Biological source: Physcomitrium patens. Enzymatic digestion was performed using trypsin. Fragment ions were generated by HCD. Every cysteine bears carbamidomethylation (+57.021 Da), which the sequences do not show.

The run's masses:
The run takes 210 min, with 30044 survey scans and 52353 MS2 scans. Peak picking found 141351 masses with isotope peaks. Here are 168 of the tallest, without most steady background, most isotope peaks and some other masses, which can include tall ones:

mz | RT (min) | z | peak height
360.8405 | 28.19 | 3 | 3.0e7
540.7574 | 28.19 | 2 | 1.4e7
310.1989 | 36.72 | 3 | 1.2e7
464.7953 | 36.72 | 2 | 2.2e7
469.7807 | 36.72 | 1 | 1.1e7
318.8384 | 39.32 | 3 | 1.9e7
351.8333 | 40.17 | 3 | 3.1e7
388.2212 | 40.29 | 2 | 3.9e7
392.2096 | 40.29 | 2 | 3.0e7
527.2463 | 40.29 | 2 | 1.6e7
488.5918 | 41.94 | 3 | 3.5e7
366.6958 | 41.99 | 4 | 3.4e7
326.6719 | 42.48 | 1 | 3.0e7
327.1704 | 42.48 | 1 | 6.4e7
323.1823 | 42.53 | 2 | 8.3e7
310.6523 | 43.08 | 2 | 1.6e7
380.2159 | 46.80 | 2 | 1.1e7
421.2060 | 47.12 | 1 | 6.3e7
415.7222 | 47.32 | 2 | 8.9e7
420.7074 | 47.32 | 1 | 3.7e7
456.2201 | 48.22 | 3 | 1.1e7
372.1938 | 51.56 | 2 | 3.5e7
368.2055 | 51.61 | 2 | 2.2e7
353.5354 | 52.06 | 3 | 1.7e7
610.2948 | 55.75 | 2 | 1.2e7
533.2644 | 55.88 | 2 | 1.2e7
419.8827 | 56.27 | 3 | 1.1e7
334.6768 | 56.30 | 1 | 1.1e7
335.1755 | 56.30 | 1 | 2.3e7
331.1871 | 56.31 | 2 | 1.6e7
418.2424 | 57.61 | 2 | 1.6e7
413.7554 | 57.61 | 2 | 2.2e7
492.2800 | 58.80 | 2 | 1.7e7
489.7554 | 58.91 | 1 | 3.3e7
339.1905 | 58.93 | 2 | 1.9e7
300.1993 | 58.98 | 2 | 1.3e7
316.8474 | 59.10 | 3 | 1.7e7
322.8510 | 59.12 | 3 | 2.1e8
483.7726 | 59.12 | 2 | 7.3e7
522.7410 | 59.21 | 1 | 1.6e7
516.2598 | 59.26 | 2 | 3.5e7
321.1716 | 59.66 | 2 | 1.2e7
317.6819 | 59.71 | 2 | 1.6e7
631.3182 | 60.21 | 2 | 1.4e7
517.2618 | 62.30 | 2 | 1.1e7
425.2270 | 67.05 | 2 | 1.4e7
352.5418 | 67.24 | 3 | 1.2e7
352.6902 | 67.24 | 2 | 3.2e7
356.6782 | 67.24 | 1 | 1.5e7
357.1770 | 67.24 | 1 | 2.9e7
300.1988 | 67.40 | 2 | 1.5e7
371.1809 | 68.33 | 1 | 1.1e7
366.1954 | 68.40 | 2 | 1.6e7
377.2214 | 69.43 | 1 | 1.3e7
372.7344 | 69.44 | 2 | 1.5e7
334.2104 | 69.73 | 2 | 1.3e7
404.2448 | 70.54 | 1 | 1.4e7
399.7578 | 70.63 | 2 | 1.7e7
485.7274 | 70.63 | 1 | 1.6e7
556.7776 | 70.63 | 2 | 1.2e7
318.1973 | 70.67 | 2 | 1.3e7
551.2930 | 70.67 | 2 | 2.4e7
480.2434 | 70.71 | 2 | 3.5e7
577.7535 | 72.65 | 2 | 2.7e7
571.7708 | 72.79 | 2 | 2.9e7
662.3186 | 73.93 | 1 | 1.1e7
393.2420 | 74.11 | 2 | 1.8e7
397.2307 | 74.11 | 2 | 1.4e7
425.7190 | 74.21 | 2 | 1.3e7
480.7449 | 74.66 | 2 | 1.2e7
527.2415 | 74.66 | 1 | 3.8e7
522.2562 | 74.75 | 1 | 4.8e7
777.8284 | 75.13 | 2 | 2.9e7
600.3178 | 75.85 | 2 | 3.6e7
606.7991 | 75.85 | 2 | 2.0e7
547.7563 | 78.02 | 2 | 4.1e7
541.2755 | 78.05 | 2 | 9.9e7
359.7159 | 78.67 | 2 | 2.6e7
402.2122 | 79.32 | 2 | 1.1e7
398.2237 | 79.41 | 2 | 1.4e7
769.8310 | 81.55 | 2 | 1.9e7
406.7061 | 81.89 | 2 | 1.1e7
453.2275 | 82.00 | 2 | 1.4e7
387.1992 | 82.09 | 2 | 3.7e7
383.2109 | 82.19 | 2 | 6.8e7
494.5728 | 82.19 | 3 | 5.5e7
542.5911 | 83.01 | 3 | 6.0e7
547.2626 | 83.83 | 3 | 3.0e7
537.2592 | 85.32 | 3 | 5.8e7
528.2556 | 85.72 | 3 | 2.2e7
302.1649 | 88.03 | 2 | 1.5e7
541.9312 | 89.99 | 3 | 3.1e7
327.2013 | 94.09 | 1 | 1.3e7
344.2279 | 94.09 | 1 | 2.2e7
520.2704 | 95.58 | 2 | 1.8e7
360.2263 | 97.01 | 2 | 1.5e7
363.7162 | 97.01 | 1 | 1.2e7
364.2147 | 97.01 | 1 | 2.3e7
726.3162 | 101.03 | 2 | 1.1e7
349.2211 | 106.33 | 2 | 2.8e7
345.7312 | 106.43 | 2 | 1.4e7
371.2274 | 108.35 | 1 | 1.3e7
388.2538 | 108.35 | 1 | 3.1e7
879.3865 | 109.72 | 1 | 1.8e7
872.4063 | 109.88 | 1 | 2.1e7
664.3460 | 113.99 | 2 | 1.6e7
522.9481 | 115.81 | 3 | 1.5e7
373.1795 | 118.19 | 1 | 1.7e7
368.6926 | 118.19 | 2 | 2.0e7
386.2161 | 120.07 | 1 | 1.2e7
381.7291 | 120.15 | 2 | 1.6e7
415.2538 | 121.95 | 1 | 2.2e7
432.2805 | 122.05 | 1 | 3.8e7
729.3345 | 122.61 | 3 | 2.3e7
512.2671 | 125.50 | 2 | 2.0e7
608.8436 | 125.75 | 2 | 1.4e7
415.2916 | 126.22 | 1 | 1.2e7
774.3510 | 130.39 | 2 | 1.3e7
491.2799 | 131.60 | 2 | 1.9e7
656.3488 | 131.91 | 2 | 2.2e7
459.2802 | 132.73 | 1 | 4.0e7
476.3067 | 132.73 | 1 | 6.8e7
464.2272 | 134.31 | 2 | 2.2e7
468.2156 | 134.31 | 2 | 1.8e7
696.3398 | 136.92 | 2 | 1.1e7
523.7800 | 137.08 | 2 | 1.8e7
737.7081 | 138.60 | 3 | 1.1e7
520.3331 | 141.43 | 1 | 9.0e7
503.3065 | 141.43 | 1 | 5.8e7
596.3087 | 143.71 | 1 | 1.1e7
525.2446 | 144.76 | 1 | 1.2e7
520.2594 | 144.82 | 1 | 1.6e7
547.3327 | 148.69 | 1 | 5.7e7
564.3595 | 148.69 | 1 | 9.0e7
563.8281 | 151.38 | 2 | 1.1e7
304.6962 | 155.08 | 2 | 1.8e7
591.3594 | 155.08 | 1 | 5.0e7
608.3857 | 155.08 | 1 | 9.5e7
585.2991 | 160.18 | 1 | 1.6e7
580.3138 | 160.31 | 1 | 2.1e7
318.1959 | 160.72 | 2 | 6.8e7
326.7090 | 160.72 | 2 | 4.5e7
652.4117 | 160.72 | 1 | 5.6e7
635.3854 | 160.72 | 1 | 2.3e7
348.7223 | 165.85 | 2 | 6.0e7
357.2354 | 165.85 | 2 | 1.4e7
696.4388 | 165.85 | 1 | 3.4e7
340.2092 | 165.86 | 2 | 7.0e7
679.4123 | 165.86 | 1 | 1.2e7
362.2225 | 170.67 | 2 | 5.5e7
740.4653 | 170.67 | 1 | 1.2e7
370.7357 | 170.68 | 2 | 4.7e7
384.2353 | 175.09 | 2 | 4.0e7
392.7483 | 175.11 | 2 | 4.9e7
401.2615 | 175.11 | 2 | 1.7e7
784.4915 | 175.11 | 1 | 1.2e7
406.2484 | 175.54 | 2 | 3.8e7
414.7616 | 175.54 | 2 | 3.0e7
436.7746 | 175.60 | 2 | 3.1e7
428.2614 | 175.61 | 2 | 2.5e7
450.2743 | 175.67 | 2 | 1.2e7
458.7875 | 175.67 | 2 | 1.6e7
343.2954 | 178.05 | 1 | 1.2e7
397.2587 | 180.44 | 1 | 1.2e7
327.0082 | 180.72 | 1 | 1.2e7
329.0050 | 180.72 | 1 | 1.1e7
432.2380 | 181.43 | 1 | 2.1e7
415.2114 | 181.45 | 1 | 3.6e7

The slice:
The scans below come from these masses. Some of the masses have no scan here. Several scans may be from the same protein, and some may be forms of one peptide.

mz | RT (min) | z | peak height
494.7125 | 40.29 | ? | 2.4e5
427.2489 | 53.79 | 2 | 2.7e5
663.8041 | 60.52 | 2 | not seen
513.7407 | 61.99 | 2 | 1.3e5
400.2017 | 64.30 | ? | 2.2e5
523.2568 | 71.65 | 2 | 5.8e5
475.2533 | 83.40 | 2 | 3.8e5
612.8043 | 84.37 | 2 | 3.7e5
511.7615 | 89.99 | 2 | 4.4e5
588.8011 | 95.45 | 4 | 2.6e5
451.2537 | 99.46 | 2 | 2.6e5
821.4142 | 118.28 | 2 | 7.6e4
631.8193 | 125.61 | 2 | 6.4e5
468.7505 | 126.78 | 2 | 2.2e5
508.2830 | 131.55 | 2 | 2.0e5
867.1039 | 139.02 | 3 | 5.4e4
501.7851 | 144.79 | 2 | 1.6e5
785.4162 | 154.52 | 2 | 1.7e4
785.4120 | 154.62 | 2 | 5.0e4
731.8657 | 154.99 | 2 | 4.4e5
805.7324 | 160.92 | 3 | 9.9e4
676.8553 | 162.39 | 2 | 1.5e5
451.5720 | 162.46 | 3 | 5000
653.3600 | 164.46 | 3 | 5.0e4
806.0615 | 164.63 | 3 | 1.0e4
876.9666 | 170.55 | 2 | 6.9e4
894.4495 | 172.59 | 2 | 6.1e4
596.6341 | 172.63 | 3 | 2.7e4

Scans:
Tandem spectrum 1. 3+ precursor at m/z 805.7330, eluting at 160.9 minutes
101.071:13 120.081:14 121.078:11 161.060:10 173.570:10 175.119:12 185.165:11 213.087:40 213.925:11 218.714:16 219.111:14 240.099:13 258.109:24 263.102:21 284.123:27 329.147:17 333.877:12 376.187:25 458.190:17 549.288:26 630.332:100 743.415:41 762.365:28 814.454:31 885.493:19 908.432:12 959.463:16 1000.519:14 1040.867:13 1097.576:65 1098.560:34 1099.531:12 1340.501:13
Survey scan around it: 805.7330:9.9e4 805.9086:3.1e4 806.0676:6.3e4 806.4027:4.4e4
Proposed peptide: LGYDLEAVAEQEPDAALGNGGLGR (prob. 0.90)
From: Alpha-1,4 glucan phosphorylase (LOC112283391, A9TAP8)
Explained peaks: 101.071 immonium Q, 175.119 y1, 213.087 int(PD), 240.099 int(EQ-H2O), 258.109 int(EQ), 284.123 int(PDA), 329.147 int(AEQ), 458.190 int(AEQE), 549.288 y12++, 630.332 y7, 743.415 y8, 762.365 b7, 814.454 y9, 885.493 y10, 1000.519 y11, 1097.576 y12

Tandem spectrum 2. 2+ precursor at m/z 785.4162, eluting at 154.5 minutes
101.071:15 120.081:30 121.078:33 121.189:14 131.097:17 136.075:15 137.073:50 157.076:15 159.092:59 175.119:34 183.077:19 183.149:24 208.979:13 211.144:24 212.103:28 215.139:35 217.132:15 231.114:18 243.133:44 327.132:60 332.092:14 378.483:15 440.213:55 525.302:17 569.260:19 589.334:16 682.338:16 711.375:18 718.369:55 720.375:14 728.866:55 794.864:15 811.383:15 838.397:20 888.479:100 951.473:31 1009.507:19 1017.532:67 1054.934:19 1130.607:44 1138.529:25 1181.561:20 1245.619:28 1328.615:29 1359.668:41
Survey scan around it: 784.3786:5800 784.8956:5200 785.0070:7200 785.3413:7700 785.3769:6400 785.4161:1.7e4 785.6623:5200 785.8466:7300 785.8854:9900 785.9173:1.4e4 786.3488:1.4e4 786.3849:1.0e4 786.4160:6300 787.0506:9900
Proposed peptide: LPNDLEGLEATIER (prob. 0.90)
From: Eukaryotic translation initiation factor 3 subunit F (LOC112284285, A0A7I4FTY4)
Explained peaks: 175.119 y1, 183.149 a2, 211.144 b2, 212.103 int(PN), 215.139 int(TI), 243.133 int(LE), 327.132 int(PND), 440.213 b4, 589.334 y5, 682.338 b6, 718.369 y6, 728.866 y13++, 888.479 y8, 1017.532 y9, 1130.607 y10, 1245.619 y11, 1359.668 y12

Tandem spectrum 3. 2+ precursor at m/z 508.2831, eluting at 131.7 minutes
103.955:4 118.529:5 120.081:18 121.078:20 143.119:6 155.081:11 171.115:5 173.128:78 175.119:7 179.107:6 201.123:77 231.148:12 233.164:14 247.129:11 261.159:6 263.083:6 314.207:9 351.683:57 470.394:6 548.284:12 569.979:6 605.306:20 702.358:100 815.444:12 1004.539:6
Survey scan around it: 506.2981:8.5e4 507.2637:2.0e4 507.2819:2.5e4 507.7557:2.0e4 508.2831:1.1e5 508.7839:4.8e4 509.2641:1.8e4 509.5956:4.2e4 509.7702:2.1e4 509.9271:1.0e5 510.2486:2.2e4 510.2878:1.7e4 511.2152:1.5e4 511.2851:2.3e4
Proposed peptide: SILPGPFER (prob. 0.99)
From: X8 domain-containing protein (LOC112275017, A9T438)
Explained peaks: 120.081 immonium F, 155.081 int(PG), 173.128 a2, 175.119 y1, 201.123 b2, 314.207 b3, 351.683 y6++, 548.284 y4, 605.306 y5, 702.358 y6, 815.444 y7

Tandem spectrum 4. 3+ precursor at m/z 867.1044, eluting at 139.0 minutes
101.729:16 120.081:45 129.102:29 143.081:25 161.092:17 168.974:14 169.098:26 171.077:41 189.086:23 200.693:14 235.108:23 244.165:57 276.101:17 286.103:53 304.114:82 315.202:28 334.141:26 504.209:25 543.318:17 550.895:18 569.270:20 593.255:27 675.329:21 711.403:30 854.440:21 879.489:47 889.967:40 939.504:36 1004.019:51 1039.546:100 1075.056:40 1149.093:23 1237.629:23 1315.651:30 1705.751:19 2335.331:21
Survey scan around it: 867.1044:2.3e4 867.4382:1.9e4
Proposed peptide: STDFAAEVAAQTAVKDDPAPAVEAPK (prob. 0.99)
From: Elongation factor Ts, mitochondrial (EFTS, A0A7I4DAG0)
Explained peaks: 120.081 immonium F, 129.102 y1-H2O, 143.081 int(AA), 161.092 a2, 169.098 int(PA), 171.077 b2-H2O, 189.086 b2, 244.165 y2, 286.103 b3-H2O, 304.114 b3, 315.202 y3, 334.141 int(DFA), 504.209 b5-H2O, 543.318 y5, 593.255 b6, 711.403 y7, 854.440 y17++, 879.489 y9, 889.967 y18++, 939.504 y19++, 1004.019 y20++, 1039.546 y21++, 1075.056 y22++, 1237.629 y12

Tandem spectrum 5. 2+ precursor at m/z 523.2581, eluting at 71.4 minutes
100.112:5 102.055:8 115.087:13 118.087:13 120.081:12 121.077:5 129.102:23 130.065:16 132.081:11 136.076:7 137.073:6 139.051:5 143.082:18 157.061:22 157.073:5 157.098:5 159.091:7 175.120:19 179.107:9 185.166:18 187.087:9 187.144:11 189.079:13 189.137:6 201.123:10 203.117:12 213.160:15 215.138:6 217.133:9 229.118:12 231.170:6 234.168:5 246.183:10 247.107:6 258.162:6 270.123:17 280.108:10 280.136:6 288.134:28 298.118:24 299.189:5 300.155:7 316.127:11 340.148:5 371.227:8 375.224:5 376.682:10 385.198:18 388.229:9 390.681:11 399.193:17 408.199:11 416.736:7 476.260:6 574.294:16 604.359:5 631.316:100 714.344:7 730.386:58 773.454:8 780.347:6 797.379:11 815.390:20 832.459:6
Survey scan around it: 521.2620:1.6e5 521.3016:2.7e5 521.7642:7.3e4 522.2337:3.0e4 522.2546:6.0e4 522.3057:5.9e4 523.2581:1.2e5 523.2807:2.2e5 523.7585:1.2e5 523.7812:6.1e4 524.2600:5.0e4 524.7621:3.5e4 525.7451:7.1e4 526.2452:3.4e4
Proposed peptide: EWVGGENVR (prob. 0.99)
From: Alpha-1,4 glucan phosphorylase (LOC112283391, A9TAP8)
Explained peaks: 102.055 a1, 159.091 immonium W, 175.120 y1, 288.134 a2, 298.118 b2-H2O, 316.127 b2, 388.229 y3, 574.294 y5, 631.316 y6, 730.386 y7

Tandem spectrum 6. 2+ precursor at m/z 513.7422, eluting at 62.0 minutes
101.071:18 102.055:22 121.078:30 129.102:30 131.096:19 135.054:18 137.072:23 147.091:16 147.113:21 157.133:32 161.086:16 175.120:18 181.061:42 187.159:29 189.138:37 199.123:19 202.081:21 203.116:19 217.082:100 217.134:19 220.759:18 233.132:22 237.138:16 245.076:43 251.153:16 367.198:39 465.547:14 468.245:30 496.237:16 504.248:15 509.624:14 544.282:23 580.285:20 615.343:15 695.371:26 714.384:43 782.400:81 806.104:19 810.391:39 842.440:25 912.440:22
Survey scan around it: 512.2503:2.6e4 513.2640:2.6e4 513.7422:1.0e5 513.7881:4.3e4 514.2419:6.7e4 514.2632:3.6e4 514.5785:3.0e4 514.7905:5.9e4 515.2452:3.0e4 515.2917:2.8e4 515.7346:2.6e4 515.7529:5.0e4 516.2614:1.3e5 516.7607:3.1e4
Proposed peptide: DESNITGYK (prob. 0.98)
From: CASP-like protein UU3 (PHYPADRAFT_233235, A9SG36)
Explained peaks: 102.055 immonium E, 129.102 y1-H2O, 147.113 y1, 217.082 a2, 245.076 b2, 367.198 y3, 468.245 y4, 695.371 y6, 782.400 y7

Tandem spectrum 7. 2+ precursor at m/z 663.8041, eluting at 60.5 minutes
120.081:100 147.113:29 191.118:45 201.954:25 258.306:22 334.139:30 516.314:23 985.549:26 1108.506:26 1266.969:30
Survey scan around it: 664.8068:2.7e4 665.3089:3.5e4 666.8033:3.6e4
Proposed peptide: FADENSM(ox)NAAIK (prob. 0.80)
From: Glycine-rich RNA binding protein (PpGRP1, Q8LPB2), if the peptide is right
Explained peaks: 120.081 immonium F, 147.113 y1, 191.118 a2, 334.139 b3, 516.314 y5, 1108.506 y10

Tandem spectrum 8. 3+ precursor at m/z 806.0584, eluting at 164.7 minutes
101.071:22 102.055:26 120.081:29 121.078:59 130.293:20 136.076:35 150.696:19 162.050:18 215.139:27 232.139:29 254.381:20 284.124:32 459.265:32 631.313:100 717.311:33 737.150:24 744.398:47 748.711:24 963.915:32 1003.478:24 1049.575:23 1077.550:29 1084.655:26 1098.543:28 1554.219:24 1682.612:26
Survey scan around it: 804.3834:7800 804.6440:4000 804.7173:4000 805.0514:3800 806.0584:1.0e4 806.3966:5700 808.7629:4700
Relative to scan 1, this peptide measures about 0.98 Da heavier. Moved by the same mass: that scan's y7 to 631.313, y8 to 744.398, y12 to 1098.543.
Proposed peptide: LGYDLEAVAEQEPDAALGN(deam)GGLGR (prob. 0.60)
From: Alpha-1,4 glucan phosphorylase (LOC112283391, A9TAP8), if the peptide is right
Explained peaks: 101.071 immonium Q, 102.055 immonium E, 136.076 immonium Y, 232.139 y2, 284.124 int(PDA), 459.265 y5, 631.313 y7, 744.398 y8, 1098.543 y12

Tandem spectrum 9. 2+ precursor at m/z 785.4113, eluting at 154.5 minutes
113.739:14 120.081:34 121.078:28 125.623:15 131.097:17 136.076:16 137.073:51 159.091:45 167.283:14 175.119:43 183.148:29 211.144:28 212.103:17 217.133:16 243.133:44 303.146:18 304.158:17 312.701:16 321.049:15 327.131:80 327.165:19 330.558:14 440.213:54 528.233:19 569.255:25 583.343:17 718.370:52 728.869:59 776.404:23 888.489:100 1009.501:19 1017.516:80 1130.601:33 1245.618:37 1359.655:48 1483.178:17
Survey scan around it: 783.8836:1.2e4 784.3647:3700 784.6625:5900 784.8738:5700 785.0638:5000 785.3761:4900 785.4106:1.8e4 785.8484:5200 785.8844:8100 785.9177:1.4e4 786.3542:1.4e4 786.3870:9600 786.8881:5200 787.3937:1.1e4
Same precursor as scan 2 and at about the same time. Recurring here: that scan's y1, y6, y8, y9, y10, y11, y12 and y13++.
Proposed peptide: LPNDLEGLEATIER (prob. 0.99)
From: Eukaryotic translation initiation factor 3 subunit F (LOC112284285, A0A7I4FTY4)
Explained peaks: 175.119 y1, 183.148 a2, 211.144 b2, 212.103 int(PN), 243.133 int(LE), 304.158 y2, 327.131 int(PND), 440.213 b4, 569.255 int(PNDLE), 718.370 y6, 728.869 y13++, 776.404 prec-H2O++, 888.489 y8, 1017.516 y9, 1130.601 y10, 1245.618 y11, 1359.655 y12

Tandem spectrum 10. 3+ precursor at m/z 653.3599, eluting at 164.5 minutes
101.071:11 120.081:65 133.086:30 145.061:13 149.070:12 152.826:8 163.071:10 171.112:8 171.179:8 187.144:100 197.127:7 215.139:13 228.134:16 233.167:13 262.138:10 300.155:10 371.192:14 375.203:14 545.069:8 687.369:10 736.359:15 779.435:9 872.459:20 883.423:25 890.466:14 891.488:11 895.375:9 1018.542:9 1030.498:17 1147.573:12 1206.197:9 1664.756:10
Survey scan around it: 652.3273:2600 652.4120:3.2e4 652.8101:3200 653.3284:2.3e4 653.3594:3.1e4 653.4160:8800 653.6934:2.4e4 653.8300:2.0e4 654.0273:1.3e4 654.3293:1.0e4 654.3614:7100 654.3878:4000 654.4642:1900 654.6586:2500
Proposed peptide: TLGELALLEQPFIRDDK (prob. 0.90)
From: Elongation factor Ts, mitochondrial (EFTS, A0A7I4DAG0)
Explained peaks: 101.071 immonium Q, 120.081 immonium F, 171.112 int(LG), 187.144 a2, 197.127 b2-H2O, 215.139 b2, 262.138 y2, 300.155 int(LGE), 371.192 int(LEQ), 687.369 y11++, 779.435 y13++, 872.459 y15++, 890.466 y7, 1018.542 y8, 1147.573 y9

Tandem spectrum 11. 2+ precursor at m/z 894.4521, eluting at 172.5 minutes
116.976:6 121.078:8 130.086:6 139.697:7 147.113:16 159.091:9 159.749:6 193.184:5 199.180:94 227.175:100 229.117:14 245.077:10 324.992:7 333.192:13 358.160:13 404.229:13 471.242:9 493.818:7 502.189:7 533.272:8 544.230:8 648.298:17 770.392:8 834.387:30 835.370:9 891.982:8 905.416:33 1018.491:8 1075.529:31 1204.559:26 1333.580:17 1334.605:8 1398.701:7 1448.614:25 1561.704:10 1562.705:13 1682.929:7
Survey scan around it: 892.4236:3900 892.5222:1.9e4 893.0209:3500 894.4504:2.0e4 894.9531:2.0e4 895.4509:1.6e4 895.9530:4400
Proposed peptide: ILIDEEGLAWDEAWK (prob. 0.99)
From: Alpha-1,4 glucan phosphorylase (LOC112283391, A9TAP8)
Explained peaks: 130.086 y1-NH3, 147.113 y1, 159.091 immonium W, 199.180 a2, 227.175 b2, 229.117 int(ID), 245.077 int(DE), 333.192 y2, 358.160 int(IDE), 404.229 y3, 471.242 int(LIDE), 533.272 y4, 648.298 y5, 770.392 b7, 834.387 y6, 905.416 y7, 1018.491 y8, 1075.529 y9, 1204.559 y10, 1448.614 y12, 1561.704 y13, 1562.705 y13 isotope

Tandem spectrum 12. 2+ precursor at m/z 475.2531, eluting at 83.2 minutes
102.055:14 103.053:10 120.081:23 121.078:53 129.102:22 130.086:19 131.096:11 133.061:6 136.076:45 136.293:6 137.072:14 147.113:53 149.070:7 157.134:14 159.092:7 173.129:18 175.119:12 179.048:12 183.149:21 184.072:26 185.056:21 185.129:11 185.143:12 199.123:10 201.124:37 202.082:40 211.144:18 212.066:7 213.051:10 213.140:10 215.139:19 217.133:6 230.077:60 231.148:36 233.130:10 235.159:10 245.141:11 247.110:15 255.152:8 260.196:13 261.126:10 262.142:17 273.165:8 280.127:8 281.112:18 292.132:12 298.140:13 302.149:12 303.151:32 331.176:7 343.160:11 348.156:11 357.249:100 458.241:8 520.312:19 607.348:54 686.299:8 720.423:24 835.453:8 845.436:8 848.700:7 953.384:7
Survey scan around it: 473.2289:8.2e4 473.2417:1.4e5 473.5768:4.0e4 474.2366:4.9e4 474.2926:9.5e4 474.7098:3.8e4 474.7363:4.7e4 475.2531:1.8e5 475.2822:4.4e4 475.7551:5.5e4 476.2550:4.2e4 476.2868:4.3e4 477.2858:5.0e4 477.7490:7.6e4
Proposed peptide: NDISYPIK (prob. 0.99)
From: Alpha-1,4 glucan phosphorylase (LOC112283391, A9TAP8)
Explained peaks: 129.102 y1-H2O, 130.086 y1-NH3, 136.076 immonium Y, 147.113 y1, 202.082 a2, 212.066 b2-H2O, 213.051 b2-NH3, 230.077 b2, 260.196 y2, 343.160 b3, 348.156 int(SYP), 357.249 y3, 520.312 y4, 607.348 y5, 720.423 y6, 835.453 y7

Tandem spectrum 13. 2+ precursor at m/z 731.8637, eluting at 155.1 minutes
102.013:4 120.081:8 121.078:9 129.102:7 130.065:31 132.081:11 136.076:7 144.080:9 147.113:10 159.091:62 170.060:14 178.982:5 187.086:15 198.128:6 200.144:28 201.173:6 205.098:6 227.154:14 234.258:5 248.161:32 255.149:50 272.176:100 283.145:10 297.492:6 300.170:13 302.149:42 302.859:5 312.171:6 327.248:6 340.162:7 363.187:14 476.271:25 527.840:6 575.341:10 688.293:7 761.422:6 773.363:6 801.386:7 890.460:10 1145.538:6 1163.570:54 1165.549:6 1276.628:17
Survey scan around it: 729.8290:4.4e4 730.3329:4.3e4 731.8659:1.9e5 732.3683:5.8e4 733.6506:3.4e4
Proposed peptide: WLGSEEWVLDTK (prob. 0.99)
From: Alpha-1,4 glucan phosphorylase (LOC112283391, A9TAP8)
Explained peaks: 129.102 y1-H2O, 147.113 y1, 159.091 immonium W, 248.161 y2, 272.176 a2, 300.170 b2, 363.187 y3, 476.271 y4, 575.341 y5, 761.422 y6, 890.460 y7, 1145.538 y10-H2O, 1163.570 y10, 1276.628 y11

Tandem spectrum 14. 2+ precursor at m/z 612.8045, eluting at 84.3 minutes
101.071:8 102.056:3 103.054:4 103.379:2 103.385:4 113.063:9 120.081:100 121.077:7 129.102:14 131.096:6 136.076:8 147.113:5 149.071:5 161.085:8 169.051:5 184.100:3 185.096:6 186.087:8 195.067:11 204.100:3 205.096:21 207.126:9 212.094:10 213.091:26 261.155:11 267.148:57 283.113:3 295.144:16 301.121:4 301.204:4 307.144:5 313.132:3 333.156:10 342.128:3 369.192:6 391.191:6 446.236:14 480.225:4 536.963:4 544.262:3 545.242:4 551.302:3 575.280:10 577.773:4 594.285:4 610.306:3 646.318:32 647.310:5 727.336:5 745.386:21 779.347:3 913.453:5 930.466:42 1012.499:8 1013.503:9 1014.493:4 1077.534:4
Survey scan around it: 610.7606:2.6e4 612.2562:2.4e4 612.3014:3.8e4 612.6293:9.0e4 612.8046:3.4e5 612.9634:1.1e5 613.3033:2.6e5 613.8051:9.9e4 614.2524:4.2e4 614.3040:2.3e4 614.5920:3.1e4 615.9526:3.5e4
Proposed peptide: FFGQVAEGQGGK (prob. 0.99)
From: Alpha-1,4 glucan phosphorylase (LOC112283391, A9TAP8)
Explained peaks: 101.071 immonium Q, 102.056 immonium E, 120.081 immonium F, 129.102 y1-H2O, 147.113 y1, 186.087 int(GQ), 205.096 int(FG), 261.155 y3, 267.148 a2, 295.144 b2, 333.156 int(FGQ), 446.236 y5, 480.225 b4, 575.280 y6, 646.318 y7, 745.386 y8, 930.466 y10, 1077.534 y11

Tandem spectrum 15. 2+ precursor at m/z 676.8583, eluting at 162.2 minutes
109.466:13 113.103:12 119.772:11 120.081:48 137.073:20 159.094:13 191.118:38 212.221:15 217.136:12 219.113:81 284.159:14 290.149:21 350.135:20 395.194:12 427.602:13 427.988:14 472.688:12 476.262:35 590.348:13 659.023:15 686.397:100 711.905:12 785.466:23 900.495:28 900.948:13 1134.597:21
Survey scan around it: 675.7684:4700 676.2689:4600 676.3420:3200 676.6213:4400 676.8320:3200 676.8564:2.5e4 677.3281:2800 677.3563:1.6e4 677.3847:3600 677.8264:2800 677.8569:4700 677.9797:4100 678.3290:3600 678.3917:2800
Proposed peptide: AFAYDVPIPGFR (prob. 0.90)
From: Alpha-1,4 glucan phosphorylase (LOC112283391, A9TAP8)
Explained peaks: 120.081 immonium F, 191.118 a2, 219.113 b2, 290.149 b3, 350.135 int(AYD), 476.262 y4, 686.397 y6, 785.466 y7, 900.495 y8, 1134.597 y10

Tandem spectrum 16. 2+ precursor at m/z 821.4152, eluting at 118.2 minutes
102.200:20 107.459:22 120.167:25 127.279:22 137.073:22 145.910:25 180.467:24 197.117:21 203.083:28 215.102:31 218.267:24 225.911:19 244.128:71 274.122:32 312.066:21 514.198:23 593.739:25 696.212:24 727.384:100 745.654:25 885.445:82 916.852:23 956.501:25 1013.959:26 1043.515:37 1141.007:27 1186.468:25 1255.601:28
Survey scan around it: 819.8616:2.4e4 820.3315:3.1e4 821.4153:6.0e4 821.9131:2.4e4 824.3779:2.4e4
Proposed peptide: DVIAEASAGTPGGGGLGGR (prob. 0.90)
From: K Homology domain-containing protein (LOC112284352, A0A2K1KBD4)
Explained peaks: 215.102 b2, 727.384 y9, 885.445 y11, 956.501 y12, 1043.515 y13

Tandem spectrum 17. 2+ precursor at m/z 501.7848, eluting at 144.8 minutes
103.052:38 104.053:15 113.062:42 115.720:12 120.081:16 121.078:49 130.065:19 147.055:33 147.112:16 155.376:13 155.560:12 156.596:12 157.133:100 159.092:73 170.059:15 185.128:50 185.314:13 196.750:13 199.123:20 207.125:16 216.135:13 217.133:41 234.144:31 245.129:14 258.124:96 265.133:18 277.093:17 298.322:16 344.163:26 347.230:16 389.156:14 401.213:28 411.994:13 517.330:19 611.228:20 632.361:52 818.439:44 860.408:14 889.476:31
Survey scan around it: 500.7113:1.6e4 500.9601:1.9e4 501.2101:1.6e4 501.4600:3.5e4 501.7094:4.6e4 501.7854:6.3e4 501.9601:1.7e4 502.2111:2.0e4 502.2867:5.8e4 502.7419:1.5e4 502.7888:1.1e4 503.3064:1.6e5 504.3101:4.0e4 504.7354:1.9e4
Proposed peptide: LAWDGLLSK (prob. 0.99)
From: 6-phosphogluconolactonase (LOC112292866, A0A2K1L4M1)
Explained peaks: 147.112 y1, 157.133 a2, 159.092 immonium W, 185.128 b2, 216.135 y2-H2O, 234.144 y2, 258.124 int(AW), 347.230 y3, 401.213 y7-NH3++, 517.330 y5, 632.361 y6, 818.439 y7, 889.476 y8

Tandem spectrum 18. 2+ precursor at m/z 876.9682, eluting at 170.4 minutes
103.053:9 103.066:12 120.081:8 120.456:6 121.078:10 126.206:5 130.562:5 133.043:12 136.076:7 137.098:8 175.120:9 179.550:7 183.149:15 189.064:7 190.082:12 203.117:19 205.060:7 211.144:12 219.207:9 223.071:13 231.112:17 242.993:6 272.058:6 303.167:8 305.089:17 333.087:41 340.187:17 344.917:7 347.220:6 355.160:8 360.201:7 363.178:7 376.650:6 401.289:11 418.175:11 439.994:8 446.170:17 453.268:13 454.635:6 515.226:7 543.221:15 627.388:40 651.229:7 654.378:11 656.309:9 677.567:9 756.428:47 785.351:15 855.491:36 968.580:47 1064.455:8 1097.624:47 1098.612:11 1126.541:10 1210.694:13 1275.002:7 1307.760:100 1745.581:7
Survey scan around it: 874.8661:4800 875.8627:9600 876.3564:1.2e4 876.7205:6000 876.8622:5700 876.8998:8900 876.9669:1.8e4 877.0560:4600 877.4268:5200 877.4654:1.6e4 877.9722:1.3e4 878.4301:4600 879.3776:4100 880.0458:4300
Proposed peptide: IN(deam)GCPIELVEPEILR (prob. 0.98)
From: 30S ribosomal protein S9, chloroplastic (LOC112272821, A9TQQ5)
Explained peaks: 133.043 immonium C(cam), 175.120 y1, 183.149 int(PI-CO), 211.144 int(PI), 333.087 int(N(deam)GC), 340.187 int(PIE), 401.289 y3, 418.175 a4, 446.170 b4, 515.226 a5, 543.221 b5, 627.388 y5, 654.378 y11++, 656.309 b6, 756.428 y6, 785.351 b7, 855.491 y7, 968.580 y8, 1097.624 y9, 1126.541 b10, 1210.694 y10, 1307.760 y11

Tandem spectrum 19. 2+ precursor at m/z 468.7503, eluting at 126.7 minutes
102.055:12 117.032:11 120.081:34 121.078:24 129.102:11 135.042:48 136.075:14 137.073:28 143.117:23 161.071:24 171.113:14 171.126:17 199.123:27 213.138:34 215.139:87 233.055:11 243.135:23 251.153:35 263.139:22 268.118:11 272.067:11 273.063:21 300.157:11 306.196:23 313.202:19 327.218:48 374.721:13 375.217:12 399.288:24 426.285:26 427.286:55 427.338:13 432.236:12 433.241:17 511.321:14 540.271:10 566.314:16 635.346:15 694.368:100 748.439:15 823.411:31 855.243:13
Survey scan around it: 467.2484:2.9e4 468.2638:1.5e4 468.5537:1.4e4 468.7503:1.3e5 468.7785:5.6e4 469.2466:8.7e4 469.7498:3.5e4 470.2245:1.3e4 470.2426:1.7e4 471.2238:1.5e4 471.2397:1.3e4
Proposed peptide: LEGAFRPF (prob. 0.98)
From: Glycine-rich RNA binding protein (PpGRP1, Q8LPB2)
Explained peaks: 102.055 immonium E, 120.081 immonium F, 215.139 a2, 243.135 b2, 263.139 y2, 300.157 b3, 375.217 int(AFR), 432.236 int(GAFR), 566.314 y4, 694.368 y6, 823.411 y7

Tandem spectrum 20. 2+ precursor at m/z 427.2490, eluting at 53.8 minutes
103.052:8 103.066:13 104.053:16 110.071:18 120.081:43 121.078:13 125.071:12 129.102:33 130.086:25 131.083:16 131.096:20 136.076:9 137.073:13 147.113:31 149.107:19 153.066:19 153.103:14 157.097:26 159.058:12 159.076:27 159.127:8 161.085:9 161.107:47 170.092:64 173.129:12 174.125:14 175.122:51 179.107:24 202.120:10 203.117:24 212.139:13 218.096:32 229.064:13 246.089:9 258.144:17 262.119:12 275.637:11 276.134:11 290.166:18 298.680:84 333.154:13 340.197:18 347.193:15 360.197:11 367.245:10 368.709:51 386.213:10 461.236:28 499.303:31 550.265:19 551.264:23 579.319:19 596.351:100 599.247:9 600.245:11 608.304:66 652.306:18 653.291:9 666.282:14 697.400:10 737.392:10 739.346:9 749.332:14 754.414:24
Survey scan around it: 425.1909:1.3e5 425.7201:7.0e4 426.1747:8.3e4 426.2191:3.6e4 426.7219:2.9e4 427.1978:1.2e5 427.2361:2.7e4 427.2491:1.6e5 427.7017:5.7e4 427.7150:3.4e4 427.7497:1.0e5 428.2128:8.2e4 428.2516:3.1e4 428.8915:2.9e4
Proposed peptide: VGTPLRPN (prob. 0.98)
From: X8 domain-containing protein (LOC112275017, A9T438)
Explained peaks: 129.102 a2, 157.097 b2, 258.144 b3, 290.166 y5-NH3++, 298.680 y5++, 340.197 y6-H2O++, 367.245 int(PLR), 368.709 y7-H2O++, 386.213 y3, 499.303 y4, 579.319 y5-NH3, 596.351 y5, 697.400 y6, 737.392 y7-NH3, 754.414 y7

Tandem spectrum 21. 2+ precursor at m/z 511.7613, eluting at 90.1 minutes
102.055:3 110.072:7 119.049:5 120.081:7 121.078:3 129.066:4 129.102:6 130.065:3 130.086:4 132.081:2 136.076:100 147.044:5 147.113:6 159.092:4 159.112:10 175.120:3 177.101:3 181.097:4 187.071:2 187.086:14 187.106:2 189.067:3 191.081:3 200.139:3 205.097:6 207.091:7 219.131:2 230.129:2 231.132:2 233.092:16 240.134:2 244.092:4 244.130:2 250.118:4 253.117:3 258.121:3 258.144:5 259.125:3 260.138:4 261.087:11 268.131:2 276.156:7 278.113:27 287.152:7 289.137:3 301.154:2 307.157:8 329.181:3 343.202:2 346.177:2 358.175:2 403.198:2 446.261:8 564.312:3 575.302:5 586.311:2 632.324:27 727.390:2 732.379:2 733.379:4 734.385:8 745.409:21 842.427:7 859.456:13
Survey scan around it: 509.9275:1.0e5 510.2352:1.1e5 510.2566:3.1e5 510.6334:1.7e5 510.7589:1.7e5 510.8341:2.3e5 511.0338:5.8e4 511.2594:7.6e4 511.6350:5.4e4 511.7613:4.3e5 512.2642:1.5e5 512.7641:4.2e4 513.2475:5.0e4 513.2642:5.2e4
Proposed peptide: YNLGEGLEK (prob. 0.99)
From: Elongation factor Ts, mitochondrial (EFTS, A0A7I4DAG0)
Explained peaks: 102.055 immonium E, 129.102 y1-H2O, 130.086 y1-NH3, 136.076 immonium Y, 147.113 y1, 187.071 int(GE), 244.092 int(GEG), 250.118 a2, 258.144 y2-H2O, 261.087 b2-NH3, 276.156 y2, 278.113 b2, 446.261 y4, 575.302 y5, 632.324 y6, 745.409 y7, 842.427 y8-NH3, 859.456 y8

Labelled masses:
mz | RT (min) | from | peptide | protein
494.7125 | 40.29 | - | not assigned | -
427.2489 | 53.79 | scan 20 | VGTPLRPN | X8 domain-containing protein (A9T438)
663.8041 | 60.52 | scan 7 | FADENSM(ox)NAAIK (uncertain) | PpGRP1, if the peptide is right
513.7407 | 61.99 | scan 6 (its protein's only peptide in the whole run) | DESNITGYK | PHYPADRAFT_233235 (rests on one peptide)
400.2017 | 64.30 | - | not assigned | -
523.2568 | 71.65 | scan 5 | EWVGGENVR | Alpha-1,4 glucan phosphorylase (A9TAP8)
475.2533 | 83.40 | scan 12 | NDISYPIK | Alpha-1,4 glucan phosphorylase (A9TAP8)
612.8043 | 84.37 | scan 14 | FFGQVAEGQGGK | Alpha-1,4 glucan phosphorylase (A9TAP8)
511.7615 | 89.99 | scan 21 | YNLGEGLEK | EFTS
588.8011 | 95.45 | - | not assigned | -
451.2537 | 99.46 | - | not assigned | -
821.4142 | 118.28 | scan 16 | DVIAEASAGTPGGGGLGGR | K Homology domain-containing protein (A0A2K1KBD4)
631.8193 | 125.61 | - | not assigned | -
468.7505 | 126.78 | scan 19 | LEGAFRPF | PpGRP1
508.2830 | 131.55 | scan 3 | SILPGPFER | X8 domain-containing protein (A9T438)
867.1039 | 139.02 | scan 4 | STDFAAEVAAQTAVKDDPAPAVEAPK | EFTS
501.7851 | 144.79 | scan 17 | LAWDGLLSK | 6-phosphogluconolactonase (A0A2K1L4M1)
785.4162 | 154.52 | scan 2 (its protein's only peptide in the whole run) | LPNDLEGLEATIER | Eukaryotic translation initiation factor 3 subunit F (A0A7I4FTY4) (rests on one peptide)
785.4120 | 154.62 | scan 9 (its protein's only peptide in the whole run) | LPNDLEGLEATIER | Eukaryotic translation initiation factor 3 subunit F (A0A7I4FTY4) (rests on one peptide)
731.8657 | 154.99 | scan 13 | WLGSEEWVLDTK | Alpha-1,4 glucan phosphorylase (A9TAP8)
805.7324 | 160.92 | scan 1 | LGYDLEAVAEQEPDAALGNGGLGR | Alpha-1,4 glucan phosphorylase (A9TAP8)
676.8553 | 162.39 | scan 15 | AFAYDVPIPGFR | Alpha-1,4 glucan phosphorylase (A9TAP8)
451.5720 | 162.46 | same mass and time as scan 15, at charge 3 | AFAYDVPIPGFR | Alpha-1,4 glucan phosphorylase (A9TAP8)
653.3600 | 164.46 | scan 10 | TLGELALLEQPFIRDDK | EFTS
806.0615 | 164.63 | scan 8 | LGYDLEAVAEQEPDAALGN(deam)GGLGR (uncertain) | Alpha-1,4 glucan phosphorylase (A9TAP8), if the peptide is right
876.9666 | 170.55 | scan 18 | IN(deam)GCPIELVEPEILR | 30S ribosomal protein S9, chloroplastic (A9TQQ5)
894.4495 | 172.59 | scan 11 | ILIDEEGLAWDEAWK | Alpha-1,4 glucan phosphorylase (A9TAP8)
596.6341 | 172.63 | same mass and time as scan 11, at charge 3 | ILIDEEGLAWDEAWK | Alpha-1,4 glucan phosphorylase (A9TAP8)

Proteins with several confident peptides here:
- Scans 1, 5, 11, 12, 13, 14 and 15: 7 peptides of Alpha-1,4 glucan phosphorylase (LOC112283391, A9TAP8). These scans cover residues 194-217, 273-292, 294-314, 428-442 and 642-653 of its 975 residues. Scan 8 may belong here too.
- Scans 3 and 20: 2 peptides of X8 domain-containing protein (LOC112275017, A9T438). These scans cover residues 297-304 and 321-329 of its 495 residues.
- Scans 4, 10 and 21: 3 peptides of Elongation factor Ts, mitochondrial (EFTS, A0A7I4DAG0). These scans cover residues 786-794, 796-821 and 986-1002 of its 1053 residues.